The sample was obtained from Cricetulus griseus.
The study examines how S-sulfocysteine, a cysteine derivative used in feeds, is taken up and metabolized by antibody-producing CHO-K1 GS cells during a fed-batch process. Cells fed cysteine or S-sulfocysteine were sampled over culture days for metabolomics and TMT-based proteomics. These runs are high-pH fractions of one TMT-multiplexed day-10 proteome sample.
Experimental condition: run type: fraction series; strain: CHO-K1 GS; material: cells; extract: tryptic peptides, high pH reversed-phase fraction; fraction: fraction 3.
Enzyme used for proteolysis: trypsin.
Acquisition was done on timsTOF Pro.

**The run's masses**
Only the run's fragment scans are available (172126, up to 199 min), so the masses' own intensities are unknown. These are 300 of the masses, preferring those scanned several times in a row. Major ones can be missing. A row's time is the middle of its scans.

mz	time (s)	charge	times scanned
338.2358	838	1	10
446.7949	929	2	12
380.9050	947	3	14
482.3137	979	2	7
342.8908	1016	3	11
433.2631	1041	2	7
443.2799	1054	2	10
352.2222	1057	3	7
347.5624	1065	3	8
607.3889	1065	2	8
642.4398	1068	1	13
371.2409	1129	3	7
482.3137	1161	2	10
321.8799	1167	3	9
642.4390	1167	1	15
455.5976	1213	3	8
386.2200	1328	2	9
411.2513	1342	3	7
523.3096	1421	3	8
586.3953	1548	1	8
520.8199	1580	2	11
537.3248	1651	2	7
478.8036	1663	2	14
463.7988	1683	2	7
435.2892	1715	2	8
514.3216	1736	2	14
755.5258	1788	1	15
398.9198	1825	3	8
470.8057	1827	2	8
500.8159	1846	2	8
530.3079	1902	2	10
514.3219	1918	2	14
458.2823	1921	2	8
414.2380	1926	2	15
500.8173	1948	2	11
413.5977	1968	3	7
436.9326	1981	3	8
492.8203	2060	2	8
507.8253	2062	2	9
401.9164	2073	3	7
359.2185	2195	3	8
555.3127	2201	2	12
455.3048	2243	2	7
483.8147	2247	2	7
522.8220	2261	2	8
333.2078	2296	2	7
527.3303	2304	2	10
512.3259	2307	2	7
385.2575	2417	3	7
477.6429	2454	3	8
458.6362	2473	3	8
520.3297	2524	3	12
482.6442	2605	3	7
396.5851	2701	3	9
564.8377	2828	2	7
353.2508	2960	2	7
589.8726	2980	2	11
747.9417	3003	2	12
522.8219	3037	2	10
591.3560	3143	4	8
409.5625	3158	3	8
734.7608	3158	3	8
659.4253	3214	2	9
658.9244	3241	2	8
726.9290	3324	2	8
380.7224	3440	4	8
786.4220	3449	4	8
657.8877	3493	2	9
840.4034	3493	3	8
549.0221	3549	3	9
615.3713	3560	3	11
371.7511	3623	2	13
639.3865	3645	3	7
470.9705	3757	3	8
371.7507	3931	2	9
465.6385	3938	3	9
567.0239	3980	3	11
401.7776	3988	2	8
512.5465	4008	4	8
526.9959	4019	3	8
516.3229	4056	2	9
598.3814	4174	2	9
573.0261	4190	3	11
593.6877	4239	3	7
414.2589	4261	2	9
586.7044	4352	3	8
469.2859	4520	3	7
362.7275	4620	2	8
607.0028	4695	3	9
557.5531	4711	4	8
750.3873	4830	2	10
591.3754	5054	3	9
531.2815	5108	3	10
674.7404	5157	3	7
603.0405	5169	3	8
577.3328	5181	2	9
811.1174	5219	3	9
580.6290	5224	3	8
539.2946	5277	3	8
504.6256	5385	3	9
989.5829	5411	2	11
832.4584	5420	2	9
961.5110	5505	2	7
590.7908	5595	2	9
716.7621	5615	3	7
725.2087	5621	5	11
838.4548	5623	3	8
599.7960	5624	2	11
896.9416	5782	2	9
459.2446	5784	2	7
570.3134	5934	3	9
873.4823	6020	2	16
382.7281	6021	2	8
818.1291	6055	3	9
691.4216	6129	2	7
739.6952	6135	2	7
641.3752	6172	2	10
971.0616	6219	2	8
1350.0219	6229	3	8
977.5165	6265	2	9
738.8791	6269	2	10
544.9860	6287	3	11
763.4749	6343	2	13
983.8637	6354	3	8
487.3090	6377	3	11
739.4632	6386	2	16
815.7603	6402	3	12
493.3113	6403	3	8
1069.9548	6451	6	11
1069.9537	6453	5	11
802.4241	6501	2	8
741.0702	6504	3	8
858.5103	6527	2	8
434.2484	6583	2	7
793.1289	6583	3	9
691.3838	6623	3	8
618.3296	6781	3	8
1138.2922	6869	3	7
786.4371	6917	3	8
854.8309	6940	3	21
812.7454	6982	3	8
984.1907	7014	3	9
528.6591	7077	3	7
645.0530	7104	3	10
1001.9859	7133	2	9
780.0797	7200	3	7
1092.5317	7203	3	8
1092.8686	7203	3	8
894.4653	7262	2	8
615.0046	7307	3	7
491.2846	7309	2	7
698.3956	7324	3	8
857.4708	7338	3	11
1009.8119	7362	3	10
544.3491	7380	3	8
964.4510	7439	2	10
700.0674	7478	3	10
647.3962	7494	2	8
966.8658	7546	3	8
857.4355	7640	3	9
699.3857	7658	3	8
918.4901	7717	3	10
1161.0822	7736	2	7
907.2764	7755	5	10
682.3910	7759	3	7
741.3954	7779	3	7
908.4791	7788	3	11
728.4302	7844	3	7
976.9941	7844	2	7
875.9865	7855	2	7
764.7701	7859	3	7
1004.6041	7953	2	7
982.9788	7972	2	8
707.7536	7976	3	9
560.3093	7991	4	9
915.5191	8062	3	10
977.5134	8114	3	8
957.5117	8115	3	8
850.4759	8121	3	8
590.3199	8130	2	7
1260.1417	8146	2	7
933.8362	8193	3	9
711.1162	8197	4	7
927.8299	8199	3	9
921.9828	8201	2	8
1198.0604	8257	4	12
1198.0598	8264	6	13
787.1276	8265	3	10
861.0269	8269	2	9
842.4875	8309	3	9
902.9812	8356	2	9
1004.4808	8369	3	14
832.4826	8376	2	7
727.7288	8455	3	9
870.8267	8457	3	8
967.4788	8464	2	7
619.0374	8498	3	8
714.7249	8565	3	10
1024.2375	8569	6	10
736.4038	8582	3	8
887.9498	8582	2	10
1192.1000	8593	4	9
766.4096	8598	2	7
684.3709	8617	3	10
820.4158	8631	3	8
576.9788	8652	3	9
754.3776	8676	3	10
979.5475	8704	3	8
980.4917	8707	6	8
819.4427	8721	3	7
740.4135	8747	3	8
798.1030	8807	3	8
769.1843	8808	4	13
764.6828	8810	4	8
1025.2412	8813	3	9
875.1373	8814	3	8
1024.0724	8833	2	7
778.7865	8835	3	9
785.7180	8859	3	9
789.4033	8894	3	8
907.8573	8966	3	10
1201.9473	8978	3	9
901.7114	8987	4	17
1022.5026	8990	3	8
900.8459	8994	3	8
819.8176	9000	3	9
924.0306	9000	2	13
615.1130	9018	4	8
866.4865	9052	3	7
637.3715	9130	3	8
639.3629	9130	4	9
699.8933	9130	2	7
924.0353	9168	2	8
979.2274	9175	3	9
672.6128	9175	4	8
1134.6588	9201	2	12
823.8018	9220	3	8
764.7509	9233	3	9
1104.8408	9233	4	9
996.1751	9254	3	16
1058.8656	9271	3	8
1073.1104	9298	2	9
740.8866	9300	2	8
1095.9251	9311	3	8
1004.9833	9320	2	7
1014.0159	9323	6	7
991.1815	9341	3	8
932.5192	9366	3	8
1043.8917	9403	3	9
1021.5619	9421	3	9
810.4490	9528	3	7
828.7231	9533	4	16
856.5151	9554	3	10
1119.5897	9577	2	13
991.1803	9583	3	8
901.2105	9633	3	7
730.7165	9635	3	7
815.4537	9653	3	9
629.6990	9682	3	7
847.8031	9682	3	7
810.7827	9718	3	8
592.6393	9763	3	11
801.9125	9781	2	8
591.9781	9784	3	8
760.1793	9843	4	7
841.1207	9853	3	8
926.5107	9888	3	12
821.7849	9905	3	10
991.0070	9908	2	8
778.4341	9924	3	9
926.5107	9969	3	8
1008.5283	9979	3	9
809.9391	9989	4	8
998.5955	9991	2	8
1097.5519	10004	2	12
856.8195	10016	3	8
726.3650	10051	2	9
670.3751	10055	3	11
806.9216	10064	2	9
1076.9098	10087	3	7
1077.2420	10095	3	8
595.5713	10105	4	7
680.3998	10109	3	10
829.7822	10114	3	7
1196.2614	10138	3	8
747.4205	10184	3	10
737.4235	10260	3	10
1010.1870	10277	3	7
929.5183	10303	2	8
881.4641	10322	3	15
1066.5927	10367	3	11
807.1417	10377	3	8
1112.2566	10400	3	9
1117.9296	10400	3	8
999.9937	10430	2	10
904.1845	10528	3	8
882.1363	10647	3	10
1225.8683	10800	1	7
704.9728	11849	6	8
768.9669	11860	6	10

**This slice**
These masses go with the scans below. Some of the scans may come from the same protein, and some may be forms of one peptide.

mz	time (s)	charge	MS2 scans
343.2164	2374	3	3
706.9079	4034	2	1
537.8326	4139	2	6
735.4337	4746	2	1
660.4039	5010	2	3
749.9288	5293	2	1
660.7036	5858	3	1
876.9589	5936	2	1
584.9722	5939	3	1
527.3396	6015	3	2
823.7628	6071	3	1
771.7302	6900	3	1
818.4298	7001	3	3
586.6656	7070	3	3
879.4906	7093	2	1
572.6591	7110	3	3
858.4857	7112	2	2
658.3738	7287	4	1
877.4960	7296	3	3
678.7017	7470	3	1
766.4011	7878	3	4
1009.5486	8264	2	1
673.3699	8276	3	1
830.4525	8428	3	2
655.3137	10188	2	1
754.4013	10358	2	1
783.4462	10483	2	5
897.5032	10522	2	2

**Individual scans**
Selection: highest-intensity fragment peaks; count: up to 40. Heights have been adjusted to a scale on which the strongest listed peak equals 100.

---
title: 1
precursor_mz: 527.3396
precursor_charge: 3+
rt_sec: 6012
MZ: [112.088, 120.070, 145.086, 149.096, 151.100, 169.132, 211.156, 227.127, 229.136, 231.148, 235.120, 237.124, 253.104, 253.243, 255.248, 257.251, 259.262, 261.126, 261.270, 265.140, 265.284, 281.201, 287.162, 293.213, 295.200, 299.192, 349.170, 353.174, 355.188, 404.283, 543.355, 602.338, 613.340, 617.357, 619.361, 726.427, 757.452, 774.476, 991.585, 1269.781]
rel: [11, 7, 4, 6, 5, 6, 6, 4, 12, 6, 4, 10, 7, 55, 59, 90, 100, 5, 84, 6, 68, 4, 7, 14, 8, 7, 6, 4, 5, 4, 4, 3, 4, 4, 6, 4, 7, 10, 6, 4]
Labelled peaks: {"imm R-NH3": 112.088, "b1": 404.283, "b2-NH3": 543.355, "b4-NH3": 757.452, "b4": 774.476}
First choice: [+304.2071]-VRVDILEK[+304.2071]
How sure: very likely, 90%
From: a variant or close relative of Glutathione S-transferase Mu 4 (H671_1g2857, A0A061IJC4)

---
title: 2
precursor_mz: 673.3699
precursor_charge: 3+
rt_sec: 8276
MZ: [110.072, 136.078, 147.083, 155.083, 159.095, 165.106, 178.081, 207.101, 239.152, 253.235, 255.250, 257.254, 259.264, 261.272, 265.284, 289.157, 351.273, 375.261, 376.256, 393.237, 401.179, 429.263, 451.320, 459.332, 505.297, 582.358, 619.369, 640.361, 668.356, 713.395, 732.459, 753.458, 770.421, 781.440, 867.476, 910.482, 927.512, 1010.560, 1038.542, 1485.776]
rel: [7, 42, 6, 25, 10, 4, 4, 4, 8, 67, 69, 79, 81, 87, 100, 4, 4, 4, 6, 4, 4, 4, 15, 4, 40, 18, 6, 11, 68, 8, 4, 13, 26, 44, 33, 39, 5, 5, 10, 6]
Labelled peaks: {"imm Y": 136.078, "b1": 376.256, "y1": 451.320, "b2": 505.297, "y2": 582.358, "a3": 640.361, "b3": 668.356, "y3": 713.395, "y4": 770.421, "b4": 781.440, "y5": 867.476, "b5": 910.482, "b6": 1038.542}
First choice: [+304.2071]-AEYLEQLPGMMK[+304.2071]
How sure: near certain, 99%
From: Glutathione S-transferase Mu 4 (H671_1g2857, A0A061IJC4)

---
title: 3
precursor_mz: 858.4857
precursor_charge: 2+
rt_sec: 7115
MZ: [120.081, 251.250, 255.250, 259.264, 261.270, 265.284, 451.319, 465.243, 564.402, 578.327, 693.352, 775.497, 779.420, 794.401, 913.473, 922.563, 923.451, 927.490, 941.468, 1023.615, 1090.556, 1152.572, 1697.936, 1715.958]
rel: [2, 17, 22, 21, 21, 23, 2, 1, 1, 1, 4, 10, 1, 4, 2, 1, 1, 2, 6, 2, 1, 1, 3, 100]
Labelled peaks: {"imm F": 120.081, "y1": 451.319, "b1": 465.243, "y2": 564.402, "b2": 578.327, "b3": 693.352, "y4": 775.497, "b4": 794.401, "a5": 913.473, "y5": 922.563, "b5-H2O": 923.451, "b5": 941.468, "y6": 1023.615, "b7": 1152.572, "p": 1715.958}
First choice: [+304.2071]-C[+57.0215]LDTFPNLK[+304.2071]
How sure: very likely, 90%
From: Glutathione S-transferase Mu 4 (H671_1g2857, A0A061IJC4)

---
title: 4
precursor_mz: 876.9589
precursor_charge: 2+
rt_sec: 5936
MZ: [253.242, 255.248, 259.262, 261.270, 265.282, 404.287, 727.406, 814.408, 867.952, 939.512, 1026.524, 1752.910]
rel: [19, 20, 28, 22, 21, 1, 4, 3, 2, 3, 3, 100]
Labelled peaks: {"b1": 404.287, "b4": 814.408, "p-H2O++": 867.952, "y5": 939.512, "y6": 1026.524, "p": 1752.910}
First choice: [+304.2071]-VC[+57.0215]YSPDFEK[+304.2071]
How sure: very likely, 90%
From: Glutathione S-transferase Mu 4 (H671_1g2857, A0A061IJC4)

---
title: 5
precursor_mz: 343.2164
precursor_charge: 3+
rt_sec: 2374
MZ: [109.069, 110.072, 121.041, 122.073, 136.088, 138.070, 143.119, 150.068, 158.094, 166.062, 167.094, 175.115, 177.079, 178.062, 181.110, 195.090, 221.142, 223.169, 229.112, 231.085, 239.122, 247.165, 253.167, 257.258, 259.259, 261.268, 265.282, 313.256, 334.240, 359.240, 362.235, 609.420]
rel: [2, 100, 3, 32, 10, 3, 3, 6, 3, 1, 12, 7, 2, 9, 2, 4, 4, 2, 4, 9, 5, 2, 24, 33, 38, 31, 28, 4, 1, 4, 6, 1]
Labelled peaks: {"imm H": 110.072, "y1-NH3": 158.094, "a1": 334.240, "y3": 359.240, "b1": 362.235}
First choice: [+304.2071]-GLGHAIR
How sure: very likely, 85%
Not ruled out: other (long shot, 15%)
From: a variant or close relative of Glutathione S-transferase Mu 4 (H671_1g2857, A0A061IJC4)

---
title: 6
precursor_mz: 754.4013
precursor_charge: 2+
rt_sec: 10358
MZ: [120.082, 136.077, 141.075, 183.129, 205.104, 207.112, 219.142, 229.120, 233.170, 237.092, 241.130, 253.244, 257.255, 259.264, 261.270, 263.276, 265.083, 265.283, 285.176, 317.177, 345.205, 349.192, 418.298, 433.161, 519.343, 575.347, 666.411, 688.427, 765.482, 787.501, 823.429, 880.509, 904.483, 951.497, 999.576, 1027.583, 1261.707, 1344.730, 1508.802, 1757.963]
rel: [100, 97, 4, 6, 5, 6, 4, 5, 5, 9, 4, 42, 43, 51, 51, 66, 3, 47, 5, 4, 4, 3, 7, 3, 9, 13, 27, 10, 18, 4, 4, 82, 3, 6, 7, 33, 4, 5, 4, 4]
Labelled peaks: {"imm F": 120.082, "imm Y": 136.077, "b1": 418.298, "b2": 519.343, "b3": 666.411, "b4": 765.482, "b5": 880.509, "a6": 999.576, "b6": 1027.583}
First choice: [+304.2071]-ITFVDFIAYD
How sure: toss-up, 50%
Not ruled out: [+304.2071]-ITFVDFLAYD (toss-up, 50%)
From: Glutathione S-transferase Mu 4 (H671_1g2857, A0A061IJC4)

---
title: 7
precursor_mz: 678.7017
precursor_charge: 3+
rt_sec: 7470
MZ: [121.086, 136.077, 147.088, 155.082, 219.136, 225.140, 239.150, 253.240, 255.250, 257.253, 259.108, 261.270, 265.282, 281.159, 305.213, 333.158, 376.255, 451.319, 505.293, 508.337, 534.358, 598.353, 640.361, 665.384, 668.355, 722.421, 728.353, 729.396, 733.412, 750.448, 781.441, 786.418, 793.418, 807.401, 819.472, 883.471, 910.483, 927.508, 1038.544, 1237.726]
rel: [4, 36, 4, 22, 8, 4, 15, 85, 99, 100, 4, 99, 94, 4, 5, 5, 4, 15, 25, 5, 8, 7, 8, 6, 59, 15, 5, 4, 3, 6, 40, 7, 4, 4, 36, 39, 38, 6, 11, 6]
Compared with scan 2, this peptide measures about 16.00 Da heavier. The peaks in common include that scan's b1, b2, b3, b4, b5, b6 and y1. Moved by the same mass: scan 2's y2 to 598.353, y3 to 729.396, y4 to 786.418, y5 to 883.471.
Labelled peaks: {"imm Y": 136.077, "whole tag": 305.213, "b1": 376.255, "y1": 451.319, "b2": 505.293, "y2-CH4SO": 534.358, "y2": 598.353, "a3": 640.361, "b3": 668.355, "y4-CH4SO": 722.421, "y3": 729.396, "b4": 781.441, "y4": 786.418, "y5-CH4SO": 819.472, "y5": 883.471, "b5": 910.483, "b6": 1038.544}
First choice: [+304.2071]-AEYLEQLPGMM[+15.9949]K[+304.2071]
How sure: very likely, 95%
From: Glutathione S-transferase Mu 4 (H671_1g2857, A0A061IJC4)

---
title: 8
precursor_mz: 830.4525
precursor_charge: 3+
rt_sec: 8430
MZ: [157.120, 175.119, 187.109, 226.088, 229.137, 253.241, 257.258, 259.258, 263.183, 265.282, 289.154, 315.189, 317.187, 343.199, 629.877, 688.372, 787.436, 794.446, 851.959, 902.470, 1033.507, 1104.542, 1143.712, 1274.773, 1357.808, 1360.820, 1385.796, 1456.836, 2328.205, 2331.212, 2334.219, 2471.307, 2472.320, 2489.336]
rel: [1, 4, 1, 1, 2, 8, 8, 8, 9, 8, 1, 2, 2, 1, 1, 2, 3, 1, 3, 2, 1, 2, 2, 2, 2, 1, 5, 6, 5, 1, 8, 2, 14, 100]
Labelled peaks: {"y1": 175.119, "y6": 688.372, "y7": 787.436, "b11++": 794.446, "b12++": 851.959, "y8": 902.470, "y9": 1033.507, "y10": 1104.542, "b7": 1143.712, "a9": 1357.808, "b9": 1385.796, "b10": 1456.836, "p": 2489.336}
First choice: [+304.2071]-IRVDILENQAMDVSNQLAR
How sure: very likely, 90%
From: Glutathione S-transferase Mu 4 (H671_1g2857, A0A061IJC4)

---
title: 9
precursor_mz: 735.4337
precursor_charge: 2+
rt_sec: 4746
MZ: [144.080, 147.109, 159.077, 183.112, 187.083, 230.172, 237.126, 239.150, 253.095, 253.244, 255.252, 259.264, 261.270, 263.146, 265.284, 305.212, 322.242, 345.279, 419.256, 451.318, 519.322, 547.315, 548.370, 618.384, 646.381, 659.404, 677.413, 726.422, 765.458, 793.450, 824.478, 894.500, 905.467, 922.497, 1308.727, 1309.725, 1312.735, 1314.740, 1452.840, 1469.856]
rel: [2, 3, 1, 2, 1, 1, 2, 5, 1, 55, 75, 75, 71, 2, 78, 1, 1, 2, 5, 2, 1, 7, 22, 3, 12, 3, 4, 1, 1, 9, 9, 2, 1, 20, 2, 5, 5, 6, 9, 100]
Labelled peaks: {"whole tag": 305.212, "b1": 419.256, "y1": 451.318, "a2": 519.322, "b2": 547.315, "y2": 548.370, "a3": 618.384, "b3": 646.381, "y3-H2O": 659.404, "y3": 677.413, "p-H2O++": 726.422, "a4": 765.458, "b4": 793.450, "y4": 824.478, "a5": 894.500, "b5-NH3": 905.467, "b5": 922.497, "p": 1469.856}
First choice: [+304.2071]-NQVFEPK[+304.2071]
How sure: near certain, 99%
From: a variant or close relative of Glutathione S-transferase Mu 4 (H671_1g2857, A0A061IJC4)

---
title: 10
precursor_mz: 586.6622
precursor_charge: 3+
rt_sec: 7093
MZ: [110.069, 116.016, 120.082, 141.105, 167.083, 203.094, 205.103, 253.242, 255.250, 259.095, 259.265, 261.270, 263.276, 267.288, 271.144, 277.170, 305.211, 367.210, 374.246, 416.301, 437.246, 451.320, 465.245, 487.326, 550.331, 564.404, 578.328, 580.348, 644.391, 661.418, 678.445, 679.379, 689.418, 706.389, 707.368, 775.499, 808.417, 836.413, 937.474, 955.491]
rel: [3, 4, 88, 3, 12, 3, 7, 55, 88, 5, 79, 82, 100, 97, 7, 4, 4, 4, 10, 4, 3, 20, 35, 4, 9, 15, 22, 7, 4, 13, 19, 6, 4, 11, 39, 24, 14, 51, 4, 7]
Labelled peaks: {"imm F": 120.082, "a1": 437.246, "y1": 451.320, "b1": 465.245, "a2": 550.331, "y2": 564.404, "b2": 578.328, "y3-NH3": 661.418, "y3": 678.445, "a3": 679.379, "b3": 707.368, "y4": 775.499, "a4": 808.417, "b4": 836.413}
First choice: [+304.2071]-C[+57.0215]LEEFPNLK[+304.2071]
How sure: near certain, 99%
From: a variant or close relative of Glutathione S-transferase Mu 4 (H671_1g2857, A0A061IJC4)

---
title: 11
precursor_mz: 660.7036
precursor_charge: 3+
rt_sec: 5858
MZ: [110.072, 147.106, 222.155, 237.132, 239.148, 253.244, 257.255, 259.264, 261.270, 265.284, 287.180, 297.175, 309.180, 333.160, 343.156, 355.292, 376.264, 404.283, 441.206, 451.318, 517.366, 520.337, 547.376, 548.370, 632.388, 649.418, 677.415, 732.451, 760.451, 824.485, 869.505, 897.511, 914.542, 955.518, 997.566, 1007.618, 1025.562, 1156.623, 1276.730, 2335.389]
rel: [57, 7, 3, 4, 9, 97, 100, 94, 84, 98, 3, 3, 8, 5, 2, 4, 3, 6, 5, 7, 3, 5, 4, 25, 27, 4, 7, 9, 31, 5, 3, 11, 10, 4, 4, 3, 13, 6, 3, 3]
Labelled peaks: {"imm H": 110.072, "b1": 404.283, "y1": 451.318, "b2": 517.366, "y2": 548.370, "b3": 632.388, "y3": 677.415, "a4": 732.451, "b4": 760.451, "y4": 824.485, "b5": 897.511, "y5": 955.518, "b6": 1025.562, "b7": 1156.623}
First choice: [+304.2071]-VLDQHQMFEPK[+304.2071]
How sure: near certain, 99%
From: a variant or close relative of Glutathione S-transferase Mu 4 (H671_1g2857, A0A061IJC4)

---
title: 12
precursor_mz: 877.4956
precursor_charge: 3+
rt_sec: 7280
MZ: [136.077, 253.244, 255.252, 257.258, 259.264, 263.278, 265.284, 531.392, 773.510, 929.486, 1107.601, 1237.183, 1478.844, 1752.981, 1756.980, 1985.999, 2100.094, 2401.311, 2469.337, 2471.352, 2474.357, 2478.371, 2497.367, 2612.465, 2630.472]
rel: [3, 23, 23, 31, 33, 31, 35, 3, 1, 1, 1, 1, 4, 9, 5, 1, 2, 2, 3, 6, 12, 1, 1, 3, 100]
Labelled peaks: {"imm Y": 136.077, "b2": 531.392, "b4": 773.510, "y10++": 929.486, "y7": 1478.844, "y12": 2100.094, "p": 2630.472}
First choice: [+304.2071]-LLLEYTDSSYEEK[+304.2071]K[+304.2071]
How sure: toss-up, 60%
Not ruled out: other (toss-up, 40%)
From: Glutathione S-transferase Mu 4 (H671_1g2857, A0A061IJC4), if the peptide is right

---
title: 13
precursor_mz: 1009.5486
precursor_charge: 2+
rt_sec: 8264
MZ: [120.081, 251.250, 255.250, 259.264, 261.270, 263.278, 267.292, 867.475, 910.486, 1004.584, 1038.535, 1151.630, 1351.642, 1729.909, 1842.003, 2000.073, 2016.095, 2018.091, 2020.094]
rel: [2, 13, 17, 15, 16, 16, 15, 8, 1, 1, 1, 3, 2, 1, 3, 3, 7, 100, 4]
The same neutral mass as scan 2, at another charge and at about the same time. The peaks in common include scan 2's b5, b6 and y5.
Labelled peaks: {"y5": 867.475, "b5": 910.486, "b6": 1038.535, "b7": 1151.630, "p": 2018.091}
First choice: [+304.2071]-AEYLEQLPGMMK[+304.2071]
How sure: very likely, 90%
From: Glutathione S-transferase Mu 4 (H671_1g2857, A0A061IJC4)

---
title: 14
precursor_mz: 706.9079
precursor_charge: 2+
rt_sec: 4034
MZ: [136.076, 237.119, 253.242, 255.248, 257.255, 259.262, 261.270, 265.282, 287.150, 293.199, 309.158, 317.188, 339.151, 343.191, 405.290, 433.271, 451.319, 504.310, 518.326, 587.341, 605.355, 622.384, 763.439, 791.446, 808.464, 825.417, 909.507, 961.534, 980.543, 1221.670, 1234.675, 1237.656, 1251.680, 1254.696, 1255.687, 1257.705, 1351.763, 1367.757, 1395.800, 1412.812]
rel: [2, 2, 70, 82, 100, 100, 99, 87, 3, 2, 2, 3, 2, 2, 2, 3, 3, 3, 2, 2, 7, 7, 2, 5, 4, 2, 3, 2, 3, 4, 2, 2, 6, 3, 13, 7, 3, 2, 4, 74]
Labelled peaks: {"b1": 433.271, "y1": 451.319, "b2": 504.310, "b3-H2O": 587.341, "b3": 605.355, "y3": 622.384, "a4": 763.439, "b4": 791.446, "y4": 808.464, "y5": 909.507, "y6": 980.543, "p": 1412.812}
First choice: [+304.2071]-QATWGNK[+304.2071]
How sure: very likely, 90%
From: a variant or close relative of Glutathione S-transferase Mu 4 (H671_1g2857, A0A061IJC4)

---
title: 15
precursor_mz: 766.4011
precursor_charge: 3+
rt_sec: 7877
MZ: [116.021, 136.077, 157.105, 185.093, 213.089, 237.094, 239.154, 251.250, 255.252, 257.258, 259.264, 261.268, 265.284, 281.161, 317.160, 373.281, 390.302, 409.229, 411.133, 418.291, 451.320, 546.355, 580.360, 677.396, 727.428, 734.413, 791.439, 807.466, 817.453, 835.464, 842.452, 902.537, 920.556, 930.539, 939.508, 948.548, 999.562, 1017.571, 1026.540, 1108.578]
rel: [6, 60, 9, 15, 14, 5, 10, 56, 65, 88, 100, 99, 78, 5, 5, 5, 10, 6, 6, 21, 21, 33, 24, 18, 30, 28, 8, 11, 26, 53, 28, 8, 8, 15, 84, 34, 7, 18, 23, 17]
Labelled peaks: {"imm Y": 136.077, "internal SP": 185.093, "a1": 390.302, "internal C[+57.0215]YS": 411.133, "y1": 451.320, "b2": 546.355, "y2": 580.360, "b3": 677.396, "y3": 727.428, "b4": 734.413, "a5": 807.466, "b5-H2O": 817.453, "b5": 835.464, "y4": 842.452, "a6": 920.556, "b6-H2O": 930.539, "y5": 939.508, "b6": 948.548, "y6": 1026.540, "b7": 1108.578}
First choice: [+304.2071]-IQMGTLC[+57.0215]YSPDFEK[+304.2071]
How sure: near certain, 99%
From: a variant or close relative of Glutathione S-transferase Mu 4 (H671_1g2857, A0A061IJC4)

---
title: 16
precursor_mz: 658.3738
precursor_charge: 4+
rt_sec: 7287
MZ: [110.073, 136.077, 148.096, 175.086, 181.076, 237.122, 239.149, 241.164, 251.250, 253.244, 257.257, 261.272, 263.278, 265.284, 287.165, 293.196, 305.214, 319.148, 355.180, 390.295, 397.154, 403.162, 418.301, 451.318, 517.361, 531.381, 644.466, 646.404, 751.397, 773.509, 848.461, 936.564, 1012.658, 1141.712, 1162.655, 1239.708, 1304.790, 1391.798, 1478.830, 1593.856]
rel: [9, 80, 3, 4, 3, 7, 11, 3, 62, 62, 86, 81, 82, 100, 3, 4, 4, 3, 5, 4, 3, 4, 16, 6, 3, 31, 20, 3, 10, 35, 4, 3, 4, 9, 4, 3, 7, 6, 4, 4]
Labelled peaks: {"imm Y": 136.077, "whole tag": 305.214, "b1": 418.301, "y1": 451.318, "b2": 531.381, "b3": 644.466, "b4": 773.509, "b5": 936.564, "y3": 1012.658, "y4": 1141.712, "y6": 1391.798, "y7": 1478.830, "y8": 1593.856}
First choice: [+304.2071]-LLLEYTDSSYEEK[+304.2071]K[+304.2071]
How sure: near certain, 99%
From: Glutathione S-transferase Mu 4 (H671_1g2857, A0A061IJC4)

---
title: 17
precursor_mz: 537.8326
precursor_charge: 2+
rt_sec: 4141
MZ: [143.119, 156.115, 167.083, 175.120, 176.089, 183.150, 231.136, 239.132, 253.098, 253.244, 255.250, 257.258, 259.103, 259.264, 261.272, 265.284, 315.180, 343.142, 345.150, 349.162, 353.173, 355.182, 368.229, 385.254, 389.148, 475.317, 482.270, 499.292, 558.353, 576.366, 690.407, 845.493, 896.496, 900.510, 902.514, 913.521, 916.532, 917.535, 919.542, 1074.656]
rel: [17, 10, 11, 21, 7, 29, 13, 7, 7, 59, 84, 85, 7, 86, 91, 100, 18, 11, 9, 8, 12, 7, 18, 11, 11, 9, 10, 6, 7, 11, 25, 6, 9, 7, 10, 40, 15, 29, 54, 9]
Labelled peaks: {"y1": 175.120, "y3-NH3": 368.229, "y3": 385.254, "b2": 475.317, "y4-NH3": 482.270, "y4": 499.292, "b3-H2O": 558.353, "b3": 576.366, "b4": 690.407, "p": 1074.656}
First choice: [+304.2071]-GLTNPIR
How sure: very likely, 90%
From: a variant or close relative of Glutathione S-transferase Mu 4 (H671_1g2857, A0A061IJC4)

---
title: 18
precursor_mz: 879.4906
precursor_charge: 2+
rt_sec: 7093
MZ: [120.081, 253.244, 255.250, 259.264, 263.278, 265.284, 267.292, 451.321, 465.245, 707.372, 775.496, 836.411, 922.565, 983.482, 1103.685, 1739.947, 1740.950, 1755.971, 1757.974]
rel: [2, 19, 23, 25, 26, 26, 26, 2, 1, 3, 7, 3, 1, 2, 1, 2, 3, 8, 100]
Same neutral mass as scan 10, in a different charge state and at about the same time. Recurring here: scan 10's b1, b3, b4, y1 and y4.
Labelled peaks: {"imm F": 120.081, "y1": 451.321, "b1": 465.245, "b3": 707.372, "y4": 775.496, "b4": 836.411, "y5": 922.565, "b5": 983.482, "p": 1757.974}
First choice: [+304.2071]-C[+57.0215]LEEFPNLK[+304.2071]
How sure: very likely, 90%
From: a variant or close relative of Glutathione S-transferase Mu 4 (H671_1g2857, A0A061IJC4)

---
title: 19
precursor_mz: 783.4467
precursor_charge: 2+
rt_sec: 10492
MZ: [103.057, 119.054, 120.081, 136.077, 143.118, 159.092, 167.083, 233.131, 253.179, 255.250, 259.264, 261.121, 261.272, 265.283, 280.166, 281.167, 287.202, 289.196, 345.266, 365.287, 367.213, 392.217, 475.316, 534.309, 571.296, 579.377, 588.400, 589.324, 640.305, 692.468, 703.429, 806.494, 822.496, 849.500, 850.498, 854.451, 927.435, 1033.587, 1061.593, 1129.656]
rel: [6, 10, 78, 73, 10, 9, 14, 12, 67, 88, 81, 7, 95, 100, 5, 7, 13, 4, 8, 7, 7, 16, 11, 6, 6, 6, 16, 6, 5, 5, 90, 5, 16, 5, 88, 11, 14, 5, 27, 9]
Labelled peaks: {"imm F": 120.081, "imm Y": 136.077, "y3": 392.217, "b2": 475.316, "b3": 588.400, "b4": 703.429, "b5": 850.498, "b7": 1061.593}
First choice: [+304.2071]-LGLDFPNLPYL
How sure: near certain, 99%
From: Glutathione S-transferase Mu 4 (H671_1g2857, A0A061IJC4)

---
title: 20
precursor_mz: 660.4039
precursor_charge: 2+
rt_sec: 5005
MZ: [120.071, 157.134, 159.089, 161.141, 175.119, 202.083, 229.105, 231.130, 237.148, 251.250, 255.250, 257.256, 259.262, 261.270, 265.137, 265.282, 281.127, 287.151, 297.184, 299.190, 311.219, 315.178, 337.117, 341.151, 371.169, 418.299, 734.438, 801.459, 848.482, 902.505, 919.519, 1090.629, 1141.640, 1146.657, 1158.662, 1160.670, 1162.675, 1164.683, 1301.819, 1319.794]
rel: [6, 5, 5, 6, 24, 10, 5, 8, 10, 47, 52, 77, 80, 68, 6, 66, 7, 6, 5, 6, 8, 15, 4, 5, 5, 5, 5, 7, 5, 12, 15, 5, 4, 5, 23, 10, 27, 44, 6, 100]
Labelled peaks: {"y1": 175.119, "b1": 418.299, "b4": 734.438, "y7": 801.459, "b5": 848.482, "y8": 902.505, "b6": 919.519, "p": 1319.794}
First choice: [+304.2071]-ITQSNAILR
How sure: toss-up, 60%
Not ruled out: [+304.2071]-LTQSNAILR (long shot, 30%)
From: Glutathione S-transferase Mu 4 (H671_1g2857, A0A061IJC4)

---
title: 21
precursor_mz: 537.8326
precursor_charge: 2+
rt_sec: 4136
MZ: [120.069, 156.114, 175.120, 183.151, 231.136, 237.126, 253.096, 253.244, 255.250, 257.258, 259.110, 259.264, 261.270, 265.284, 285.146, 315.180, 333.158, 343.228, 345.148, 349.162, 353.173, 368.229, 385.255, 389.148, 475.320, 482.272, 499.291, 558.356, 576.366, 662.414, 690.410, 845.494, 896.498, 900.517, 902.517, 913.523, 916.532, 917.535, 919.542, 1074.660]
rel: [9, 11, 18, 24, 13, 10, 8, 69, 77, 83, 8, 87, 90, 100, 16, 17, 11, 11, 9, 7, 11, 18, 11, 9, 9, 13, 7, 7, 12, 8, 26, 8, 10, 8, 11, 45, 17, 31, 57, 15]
The same precursor as scan 17 and at about the same time. Shared peaks include scan 17's b2, b3, b4, y1 and y3.
Labelled peaks: {"y1": 175.120, "y3-NH3": 368.229, "y3": 385.255, "b2": 475.320, "y4-NH3": 482.272, "b3-H2O": 558.356, "b3": 576.366, "a4": 662.414, "b4": 690.410, "p": 1074.660}
First choice: [+304.2071]-GLTNPIR
How sure: very likely, 90%
From: a variant or close relative of Glutathione S-transferase Mu 4 (H671_1g2857, A0A061IJC4)

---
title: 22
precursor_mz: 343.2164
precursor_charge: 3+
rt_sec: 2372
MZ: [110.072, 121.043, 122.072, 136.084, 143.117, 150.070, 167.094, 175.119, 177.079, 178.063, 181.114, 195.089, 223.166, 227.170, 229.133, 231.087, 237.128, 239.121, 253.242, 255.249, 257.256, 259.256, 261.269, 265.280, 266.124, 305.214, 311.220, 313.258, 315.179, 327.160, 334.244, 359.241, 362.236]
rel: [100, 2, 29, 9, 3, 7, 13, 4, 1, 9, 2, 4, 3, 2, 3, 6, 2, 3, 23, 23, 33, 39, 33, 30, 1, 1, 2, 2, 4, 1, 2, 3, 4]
Labelled peaks: {"imm H": 110.072, "y1": 175.119, "internal GHA": 266.124, "whole tag": 305.214, "a1": 334.244, "y3": 359.241, "b1": 362.236}
First choice: [+304.2071]-GLGHAIR
How sure: very likely, 90%
From: a variant or close relative of Glutathione S-transferase Mu 4 (H671_1g2857, A0A061IJC4)

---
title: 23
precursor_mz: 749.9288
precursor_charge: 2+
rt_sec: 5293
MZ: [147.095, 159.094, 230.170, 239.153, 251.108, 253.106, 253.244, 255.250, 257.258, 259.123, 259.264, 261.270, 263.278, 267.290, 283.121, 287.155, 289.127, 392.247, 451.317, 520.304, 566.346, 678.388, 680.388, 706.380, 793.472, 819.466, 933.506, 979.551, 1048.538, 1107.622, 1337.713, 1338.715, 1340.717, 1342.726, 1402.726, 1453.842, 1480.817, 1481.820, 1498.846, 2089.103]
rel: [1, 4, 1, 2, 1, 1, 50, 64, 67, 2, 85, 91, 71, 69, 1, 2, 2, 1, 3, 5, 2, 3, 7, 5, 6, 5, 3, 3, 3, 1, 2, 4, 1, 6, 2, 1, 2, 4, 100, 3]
Labelled peaks: {"imm W": 159.094, "b1": 392.247, "y1": 451.317, "b2": 520.304, "y2": 566.346, "a3": 678.388, "y3": 680.388, "b3": 706.380, "y4": 793.472, "b4": 819.466, "b5": 933.506, "y5": 979.551, "b6": 1048.538, "p": 1498.846}
First choice: [+304.2071]-SQWLNDK[+304.2071]
How sure: very likely, 90%
From: a variant or close relative of Glutathione S-transferase Mu 4 (H671_1g2857, A0A061IJC4)

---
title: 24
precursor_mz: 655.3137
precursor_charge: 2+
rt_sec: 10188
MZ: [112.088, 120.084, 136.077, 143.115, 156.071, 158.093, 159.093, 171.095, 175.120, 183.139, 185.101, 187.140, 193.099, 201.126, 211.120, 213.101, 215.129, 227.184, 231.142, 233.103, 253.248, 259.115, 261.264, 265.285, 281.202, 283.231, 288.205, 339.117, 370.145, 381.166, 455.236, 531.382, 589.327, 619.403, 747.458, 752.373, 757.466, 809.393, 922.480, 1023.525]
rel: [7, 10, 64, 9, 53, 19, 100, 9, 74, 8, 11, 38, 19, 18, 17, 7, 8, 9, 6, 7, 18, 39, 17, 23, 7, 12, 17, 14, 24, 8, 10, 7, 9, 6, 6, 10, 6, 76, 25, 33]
Labelled peaks: {"imm R-NH3": 112.088, "imm Y": 136.077, "y1-NH3": 158.093, "imm W": 159.093, "y1": 175.120, "a2": 259.115, "y2": 288.205, "b3-H2O": 370.145, "y5": 752.373, "y6": 809.393, "y7": 922.480, "y8": 1023.525}
First choice: [+42.0106]-PM[+15.9949]TLGYWDIR
How sure: near certain, 99%
From: Glutathione S-transferase Mu 4 (H671_1g2857, A0A061IJC4)

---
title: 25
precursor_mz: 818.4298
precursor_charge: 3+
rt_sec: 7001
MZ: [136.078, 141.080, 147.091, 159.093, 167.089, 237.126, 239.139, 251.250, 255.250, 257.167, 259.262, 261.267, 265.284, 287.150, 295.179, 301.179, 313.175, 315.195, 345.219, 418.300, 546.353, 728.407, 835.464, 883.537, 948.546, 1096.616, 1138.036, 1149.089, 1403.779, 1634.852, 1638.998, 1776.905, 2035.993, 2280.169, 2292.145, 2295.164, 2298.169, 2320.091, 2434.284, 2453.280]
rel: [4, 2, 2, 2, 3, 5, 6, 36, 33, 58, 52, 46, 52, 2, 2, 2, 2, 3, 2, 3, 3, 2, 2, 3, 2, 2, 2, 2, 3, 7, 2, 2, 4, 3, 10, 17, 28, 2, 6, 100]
Against scan 15, the neutral mass is about 156.09 Da heavier. Shared peaks include that scan's b2, b5 and b6.
Labelled peaks: {"imm Y": 136.078, "b1": 418.300, "b2": 546.353, "b5": 835.464, "y4": 883.537, "b6": 948.546, "y12": 1776.905, "y14": 2035.993, "p": 2453.280}
First choice: [+304.2071]-IQMGTLC[+57.0215]YSPDFEK[+304.2071]R
How sure: very likely, 90%
From: a variant or close relative of Glutathione S-transferase Mu 4 (H671_1g2857, A0A061IJC4)

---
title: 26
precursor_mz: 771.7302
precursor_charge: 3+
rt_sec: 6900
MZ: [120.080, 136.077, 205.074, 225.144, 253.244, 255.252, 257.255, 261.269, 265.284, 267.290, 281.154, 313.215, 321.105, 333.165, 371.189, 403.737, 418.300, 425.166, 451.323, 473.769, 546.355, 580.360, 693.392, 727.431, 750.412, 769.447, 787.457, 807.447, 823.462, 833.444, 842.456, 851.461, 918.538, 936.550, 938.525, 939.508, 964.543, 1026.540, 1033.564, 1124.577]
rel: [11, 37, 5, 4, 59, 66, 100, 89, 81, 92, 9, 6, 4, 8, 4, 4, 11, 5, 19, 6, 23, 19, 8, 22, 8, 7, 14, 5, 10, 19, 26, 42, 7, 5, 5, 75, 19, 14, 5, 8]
Against scan 15, the neutral mass is about 15.99 Da heavier. Recurring here: scan 15's b2, y1, y2, y3, y4, y5 and y6. Moved by the same mass: scan 15's b3 to 693.392, b4 to 750.412, b5 to 851.461, b6 to 964.543, b7 to 1124.577.
Labelled peaks: {"imm F": 120.080, "imm Y": 136.077, "b1": 418.300, "y1": 451.323, "b2": 546.355, "y2": 580.360, "b3": 693.392, "y3": 727.431, "b4": 750.412, "b5-CH4SO": 787.457, "a5": 823.462, "b5-H2O": 833.444, "y4": 842.456, "b5": 851.461, "a6": 936.550, "y5": 939.508, "b6": 964.543, "y6": 1026.540, "b7": 1124.577}
First choice: [+304.2071]-IQM[+15.9949]GTLC[+57.0215]YSPDFEK[+304.2071]
How sure: near certain, 99%
From: a variant or close relative of Glutathione S-transferase Mu 4 (H671_1g2857, A0A061IJC4)

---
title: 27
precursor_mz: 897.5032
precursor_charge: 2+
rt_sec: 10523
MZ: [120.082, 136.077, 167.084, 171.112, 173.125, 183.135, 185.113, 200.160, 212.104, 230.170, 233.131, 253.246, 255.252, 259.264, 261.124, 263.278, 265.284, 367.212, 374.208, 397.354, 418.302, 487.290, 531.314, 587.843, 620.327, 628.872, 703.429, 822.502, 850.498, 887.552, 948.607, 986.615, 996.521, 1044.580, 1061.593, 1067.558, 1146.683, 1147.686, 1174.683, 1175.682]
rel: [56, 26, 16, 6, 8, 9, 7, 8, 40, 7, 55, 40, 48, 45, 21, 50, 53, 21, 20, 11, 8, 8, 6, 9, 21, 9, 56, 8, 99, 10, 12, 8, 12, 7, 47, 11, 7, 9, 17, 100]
Labelled peaks: {"imm F": 120.082, "imm Y": 136.077, "internal LPY": 374.208, "b1": 418.302, "internal LPYL": 487.290, "y5": 620.327, "b4": 703.429, "a5": 822.502, "b5": 850.498, "b7": 1061.593, "a8": 1146.683, "a8 13C": 1147.686, "b8": 1174.683}
First choice: [+304.2071]-LGLDFPNLPYLID
How sure: toss-up, 40%
Not ruled out: [+304.2071]-LGLDFPNLPYLLD (toss-up, 40%); other (long shot, 20%)
From: Glutathione S-transferase Mu 4 (H671_1g2857, A0A061IJC4), if the peptide is right

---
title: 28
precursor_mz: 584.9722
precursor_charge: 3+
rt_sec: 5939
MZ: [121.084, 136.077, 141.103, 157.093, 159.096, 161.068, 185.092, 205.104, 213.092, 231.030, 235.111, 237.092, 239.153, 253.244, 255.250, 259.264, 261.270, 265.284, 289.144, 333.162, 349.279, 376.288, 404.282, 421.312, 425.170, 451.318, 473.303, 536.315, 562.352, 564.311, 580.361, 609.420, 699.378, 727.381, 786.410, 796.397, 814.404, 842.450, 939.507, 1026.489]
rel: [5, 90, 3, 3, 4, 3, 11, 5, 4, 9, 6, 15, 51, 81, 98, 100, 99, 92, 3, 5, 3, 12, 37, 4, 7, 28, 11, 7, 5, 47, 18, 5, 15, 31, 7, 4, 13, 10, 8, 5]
The same neutral mass as scan 4, in a different charge state and at about the same time. Recurring here: that scan's b1, b4 and y5.
Labelled peaks: {"imm Y": 136.077, "a1": 376.288, "b1": 404.282, "y1": 451.318, "a2": 536.315, "y2-H2O": 562.352, "b2": 564.311, "y2": 580.361, "a3": 699.378, "b3": 727.381, "a4": 786.410, "b4-H2O": 796.397, "b4": 814.404, "y4": 842.450, "y5": 939.507, "b6": 1026.489}
First choice: [+304.2071]-VC[+57.0215]YSPDFEK[+304.2071]
How sure: near certain, 99%
From: Glutathione S-transferase Mu 4 (H671_1g2857, A0A061IJC4)

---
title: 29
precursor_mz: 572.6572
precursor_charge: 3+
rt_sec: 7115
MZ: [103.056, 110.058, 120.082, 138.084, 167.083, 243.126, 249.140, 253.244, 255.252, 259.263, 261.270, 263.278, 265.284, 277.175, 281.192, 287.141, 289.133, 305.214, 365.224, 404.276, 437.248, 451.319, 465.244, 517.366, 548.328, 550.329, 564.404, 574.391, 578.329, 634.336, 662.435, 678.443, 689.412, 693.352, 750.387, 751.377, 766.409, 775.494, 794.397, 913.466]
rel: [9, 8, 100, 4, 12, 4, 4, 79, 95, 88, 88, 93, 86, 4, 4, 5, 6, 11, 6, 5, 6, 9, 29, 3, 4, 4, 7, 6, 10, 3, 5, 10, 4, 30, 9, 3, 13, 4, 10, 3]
Same neutral mass as scan 3, in a different charge state and at about the same time. The peaks in common include scan 3's b1, b2, b3, b4, y1, y2 and y4.
Labelled peaks: {"imm F": 120.082, "whole tag": 305.214, "a1": 437.248, "y1": 451.319, "b1": 465.244, "a2": 550.329, "y2": 564.404, "b2": 578.329, "y3": 678.443, "b3": 693.352, "a4": 766.409, "y4": 775.494, "b4": 794.397}
First choice: [+304.2071]-C[+57.0215]LDTFPNLK[+304.2071]
How sure: near certain, 99%
From: Glutathione S-transferase Mu 4 (H671_1g2857, A0A061IJC4)

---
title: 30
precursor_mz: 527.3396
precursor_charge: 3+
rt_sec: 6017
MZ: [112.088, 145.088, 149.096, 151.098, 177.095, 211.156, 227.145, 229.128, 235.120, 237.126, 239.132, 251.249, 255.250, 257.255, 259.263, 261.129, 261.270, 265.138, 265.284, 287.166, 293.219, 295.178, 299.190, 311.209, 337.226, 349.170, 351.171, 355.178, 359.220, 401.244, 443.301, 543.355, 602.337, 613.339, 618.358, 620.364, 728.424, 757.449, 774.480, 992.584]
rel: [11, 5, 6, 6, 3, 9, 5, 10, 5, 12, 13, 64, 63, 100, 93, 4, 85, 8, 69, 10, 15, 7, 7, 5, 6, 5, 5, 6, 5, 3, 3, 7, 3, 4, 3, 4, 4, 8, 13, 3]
Labelled peaks: {"imm R-NH3": 112.088, "b2-NH3": 543.355, "b4-NH3": 757.449, "b4": 774.480}
First choice: [+304.2071]-VRVDILEK[+304.2071]
How sure: toss-up, 60%
Not ruled out: other (toss-up, 40%)
From: a variant or close relative of Glutathione S-transferase Mu 4 (H671_1g2857, A0A061IJC4), if the peptide is right

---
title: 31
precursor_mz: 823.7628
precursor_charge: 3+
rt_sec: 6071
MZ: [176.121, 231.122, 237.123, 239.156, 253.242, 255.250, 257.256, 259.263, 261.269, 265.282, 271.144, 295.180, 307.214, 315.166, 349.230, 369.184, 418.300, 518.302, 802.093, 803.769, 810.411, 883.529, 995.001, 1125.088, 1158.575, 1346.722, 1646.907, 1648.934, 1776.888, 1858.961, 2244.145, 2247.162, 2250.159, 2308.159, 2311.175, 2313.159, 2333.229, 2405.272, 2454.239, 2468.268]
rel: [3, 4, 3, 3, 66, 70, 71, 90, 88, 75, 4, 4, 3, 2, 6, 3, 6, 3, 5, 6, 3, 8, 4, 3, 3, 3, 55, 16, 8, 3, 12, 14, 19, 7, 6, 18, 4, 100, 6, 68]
Relative to scan 25, this peptide measures about 16.00 Da heavier. The peaks in common include that scan's b1, y4 and y12.
Labelled peaks: {"b1": 418.300, "y4": 883.529, "y12": 1776.888}
First choice: [+304.2071]-IQM[+15.9949]GTLC[+57.0215]YSPDFEK[+304.2071]R
How sure: toss-up, 60%
Not ruled out: other (toss-up, 40%)
From: a variant or close relative of Glutathione S-transferase Mu 4 (H671_1g2857, A0A061IJC4), if the peptide is right

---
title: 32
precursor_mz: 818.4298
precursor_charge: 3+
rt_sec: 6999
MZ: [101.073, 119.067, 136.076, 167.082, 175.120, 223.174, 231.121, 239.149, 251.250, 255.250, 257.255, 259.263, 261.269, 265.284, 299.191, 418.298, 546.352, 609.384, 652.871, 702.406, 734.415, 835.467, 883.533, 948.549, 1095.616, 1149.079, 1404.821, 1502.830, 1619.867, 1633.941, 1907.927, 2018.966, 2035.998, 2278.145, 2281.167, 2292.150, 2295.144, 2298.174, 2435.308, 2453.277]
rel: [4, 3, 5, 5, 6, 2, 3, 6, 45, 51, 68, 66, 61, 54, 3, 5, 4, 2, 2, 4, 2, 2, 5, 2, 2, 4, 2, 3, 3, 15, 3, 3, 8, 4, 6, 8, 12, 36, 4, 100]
The same precursor as scan 25 and at about the same time. Recurring here: scan 25's b1, b2, b5, b6, y4 and y14.
Labelled peaks: {"imm Y": 136.076, "y1": 175.120, "b1": 418.298, "b2": 546.352, "b4": 734.415, "b5": 835.467, "y4": 883.533, "b6": 948.549, "y6": 1095.616, "y13": 1907.927, "y14-NH3": 2018.966, "y14": 2035.998, "p": 2453.277}
First choice: [+304.2071]-IQMGTLC[+57.0215]YSPDFEK[+304.2071]R
How sure: very likely, 90%
From: a variant or close relative of Glutathione S-transferase Mu 4 (H671_1g2857, A0A061IJC4)

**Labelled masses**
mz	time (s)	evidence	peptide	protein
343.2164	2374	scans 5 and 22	[+304.2071]-GLGHAIR	a variant or close relative of Glutathione S-transferase Mu 4 (A0A061IJC4)
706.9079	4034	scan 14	[+304.2071]-QATWGNK[+304.2071]	a variant or close relative of Glutathione S-transferase Mu 4 (A0A061IJC4)
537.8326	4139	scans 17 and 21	[+304.2071]-GLTNPIR	a variant or close relative of Glutathione S-transferase Mu 4 (A0A061IJC4)
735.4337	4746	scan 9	[+304.2071]-NQVFEPK[+304.2071]	a variant or close relative of Glutathione S-transferase Mu 4 (A0A061IJC4)
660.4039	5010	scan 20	[+304.2071]-ITQSNAILR (I or L uncertain)	Glutathione S-transferase Mu 4 (A0A061IJC4)
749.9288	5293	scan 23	[+304.2071]-SQWLNDK[+304.2071]	a variant or close relative of Glutathione S-transferase Mu 4 (A0A061IJC4)
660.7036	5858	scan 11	[+304.2071]-VLDQHQMFEPK[+304.2071]	a variant or close relative of Glutathione S-transferase Mu 4 (A0A061IJC4)
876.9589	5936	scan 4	[+304.2071]-VC[+57.0215]YSPDFEK[+304.2071]	Glutathione S-transferase Mu 4 (A0A061IJC4)
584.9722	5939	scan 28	[+304.2071]-VC[+57.0215]YSPDFEK[+304.2071]	Glutathione S-transferase Mu 4 (A0A061IJC4)
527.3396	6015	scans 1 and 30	[+304.2071]-VRVDILEK[+304.2071]	a variant or close relative of Glutathione S-transferase Mu 4 (A0A061IJC4)
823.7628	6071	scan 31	[+304.2071]-IQM[+15.9949]GTLC[+57.0215]YSPDFEK[+304.2071]R (uncertain)	a variant or close relative of Glutathione S-transferase Mu 4 (A0A061IJC4), if the peptide is right
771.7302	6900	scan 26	[+304.2071]-IQM[+15.9949]GTLC[+57.0215]YSPDFEK[+304.2071]	a variant or close relative of Glutathione S-transferase Mu 4 (A0A061IJC4)
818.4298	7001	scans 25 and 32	[+304.2071]-IQMGTLC[+57.0215]YSPDFEK[+304.2071]R	a variant or close relative of Glutathione S-transferase Mu 4 (A0A061IJC4)
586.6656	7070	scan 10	[+304.2071]-C[+57.0215]LEEFPNLK[+304.2071]	a variant or close relative of Glutathione S-transferase Mu 4 (A0A061IJC4)
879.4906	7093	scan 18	[+304.2071]-C[+57.0215]LEEFPNLK[+304.2071]	a variant or close relative of Glutathione S-transferase Mu 4 (A0A061IJC4)
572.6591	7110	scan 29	[+304.2071]-C[+57.0215]LDTFPNLK[+304.2071]	Glutathione S-transferase Mu 4 (A0A061IJC4)
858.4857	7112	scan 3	[+304.2071]-C[+57.0215]LDTFPNLK[+304.2071]	Glutathione S-transferase Mu 4 (A0A061IJC4)
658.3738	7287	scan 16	[+304.2071]-LLLEYTDSSYEEK[+304.2071]K[+304.2071]	Glutathione S-transferase Mu 4 (A0A061IJC4)
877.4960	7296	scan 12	[+304.2071]-LLLEYTDSSYEEK[+304.2071]K[+304.2071] (uncertain)	Glutathione S-transferase Mu 4 (A0A061IJC4), if the peptide is right
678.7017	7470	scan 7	[+304.2071]-AEYLEQLPGMM[+15.9949]K[+304.2071]	Glutathione S-transferase Mu 4 (A0A061IJC4)
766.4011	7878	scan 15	[+304.2071]-IQMGTLC[+57.0215]YSPDFEK[+304.2071]	a variant or close relative of Glutathione S-transferase Mu 4 (A0A061IJC4)
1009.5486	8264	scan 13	[+304.2071]-AEYLEQLPGMMK[+304.2071]	Glutathione S-transferase Mu 4 (A0A061IJC4)
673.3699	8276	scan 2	[+304.2071]-AEYLEQLPGMMK[+304.2071]	Glutathione S-transferase Mu 4 (A0A061IJC4)
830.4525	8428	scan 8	[+304.2071]-IRVDILENQAMDVSNQLAR	Glutathione S-transferase Mu 4 (A0A061IJC4)
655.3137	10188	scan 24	[+42.0106]-PM[+15.9949]TLGYWDIR	Glutathione S-transferase Mu 4 (A0A061IJC4)
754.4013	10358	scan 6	[+304.2071]-ITFVDFIAYD (I or L uncertain)	Glutathione S-transferase Mu 4 (A0A061IJC4)
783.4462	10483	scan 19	[+304.2071]-LGLDFPNLPYL	Glutathione S-transferase Mu 4 (A0A061IJC4)
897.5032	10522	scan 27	[+304.2071]-LGLDFPNLPYLID (only a guess)	Glutathione S-transferase Mu 4 (A0A061IJC4), if the peptide is right

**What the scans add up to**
- Scans 1, 2, 3, 4, 5, 6, 7, 8, 9, 10, 11, 13, 14, 15, 16, 17, 18, 19, 20, 21, 22, 23, 24, 25, 26, 28, 29 and 32: 19 peptides of Glutathione S-transferase Mu 4 (H671_1g2857, A0A061IJC4) or of its close relatives. Scans 12, 27, 30 and 31 may belong here too.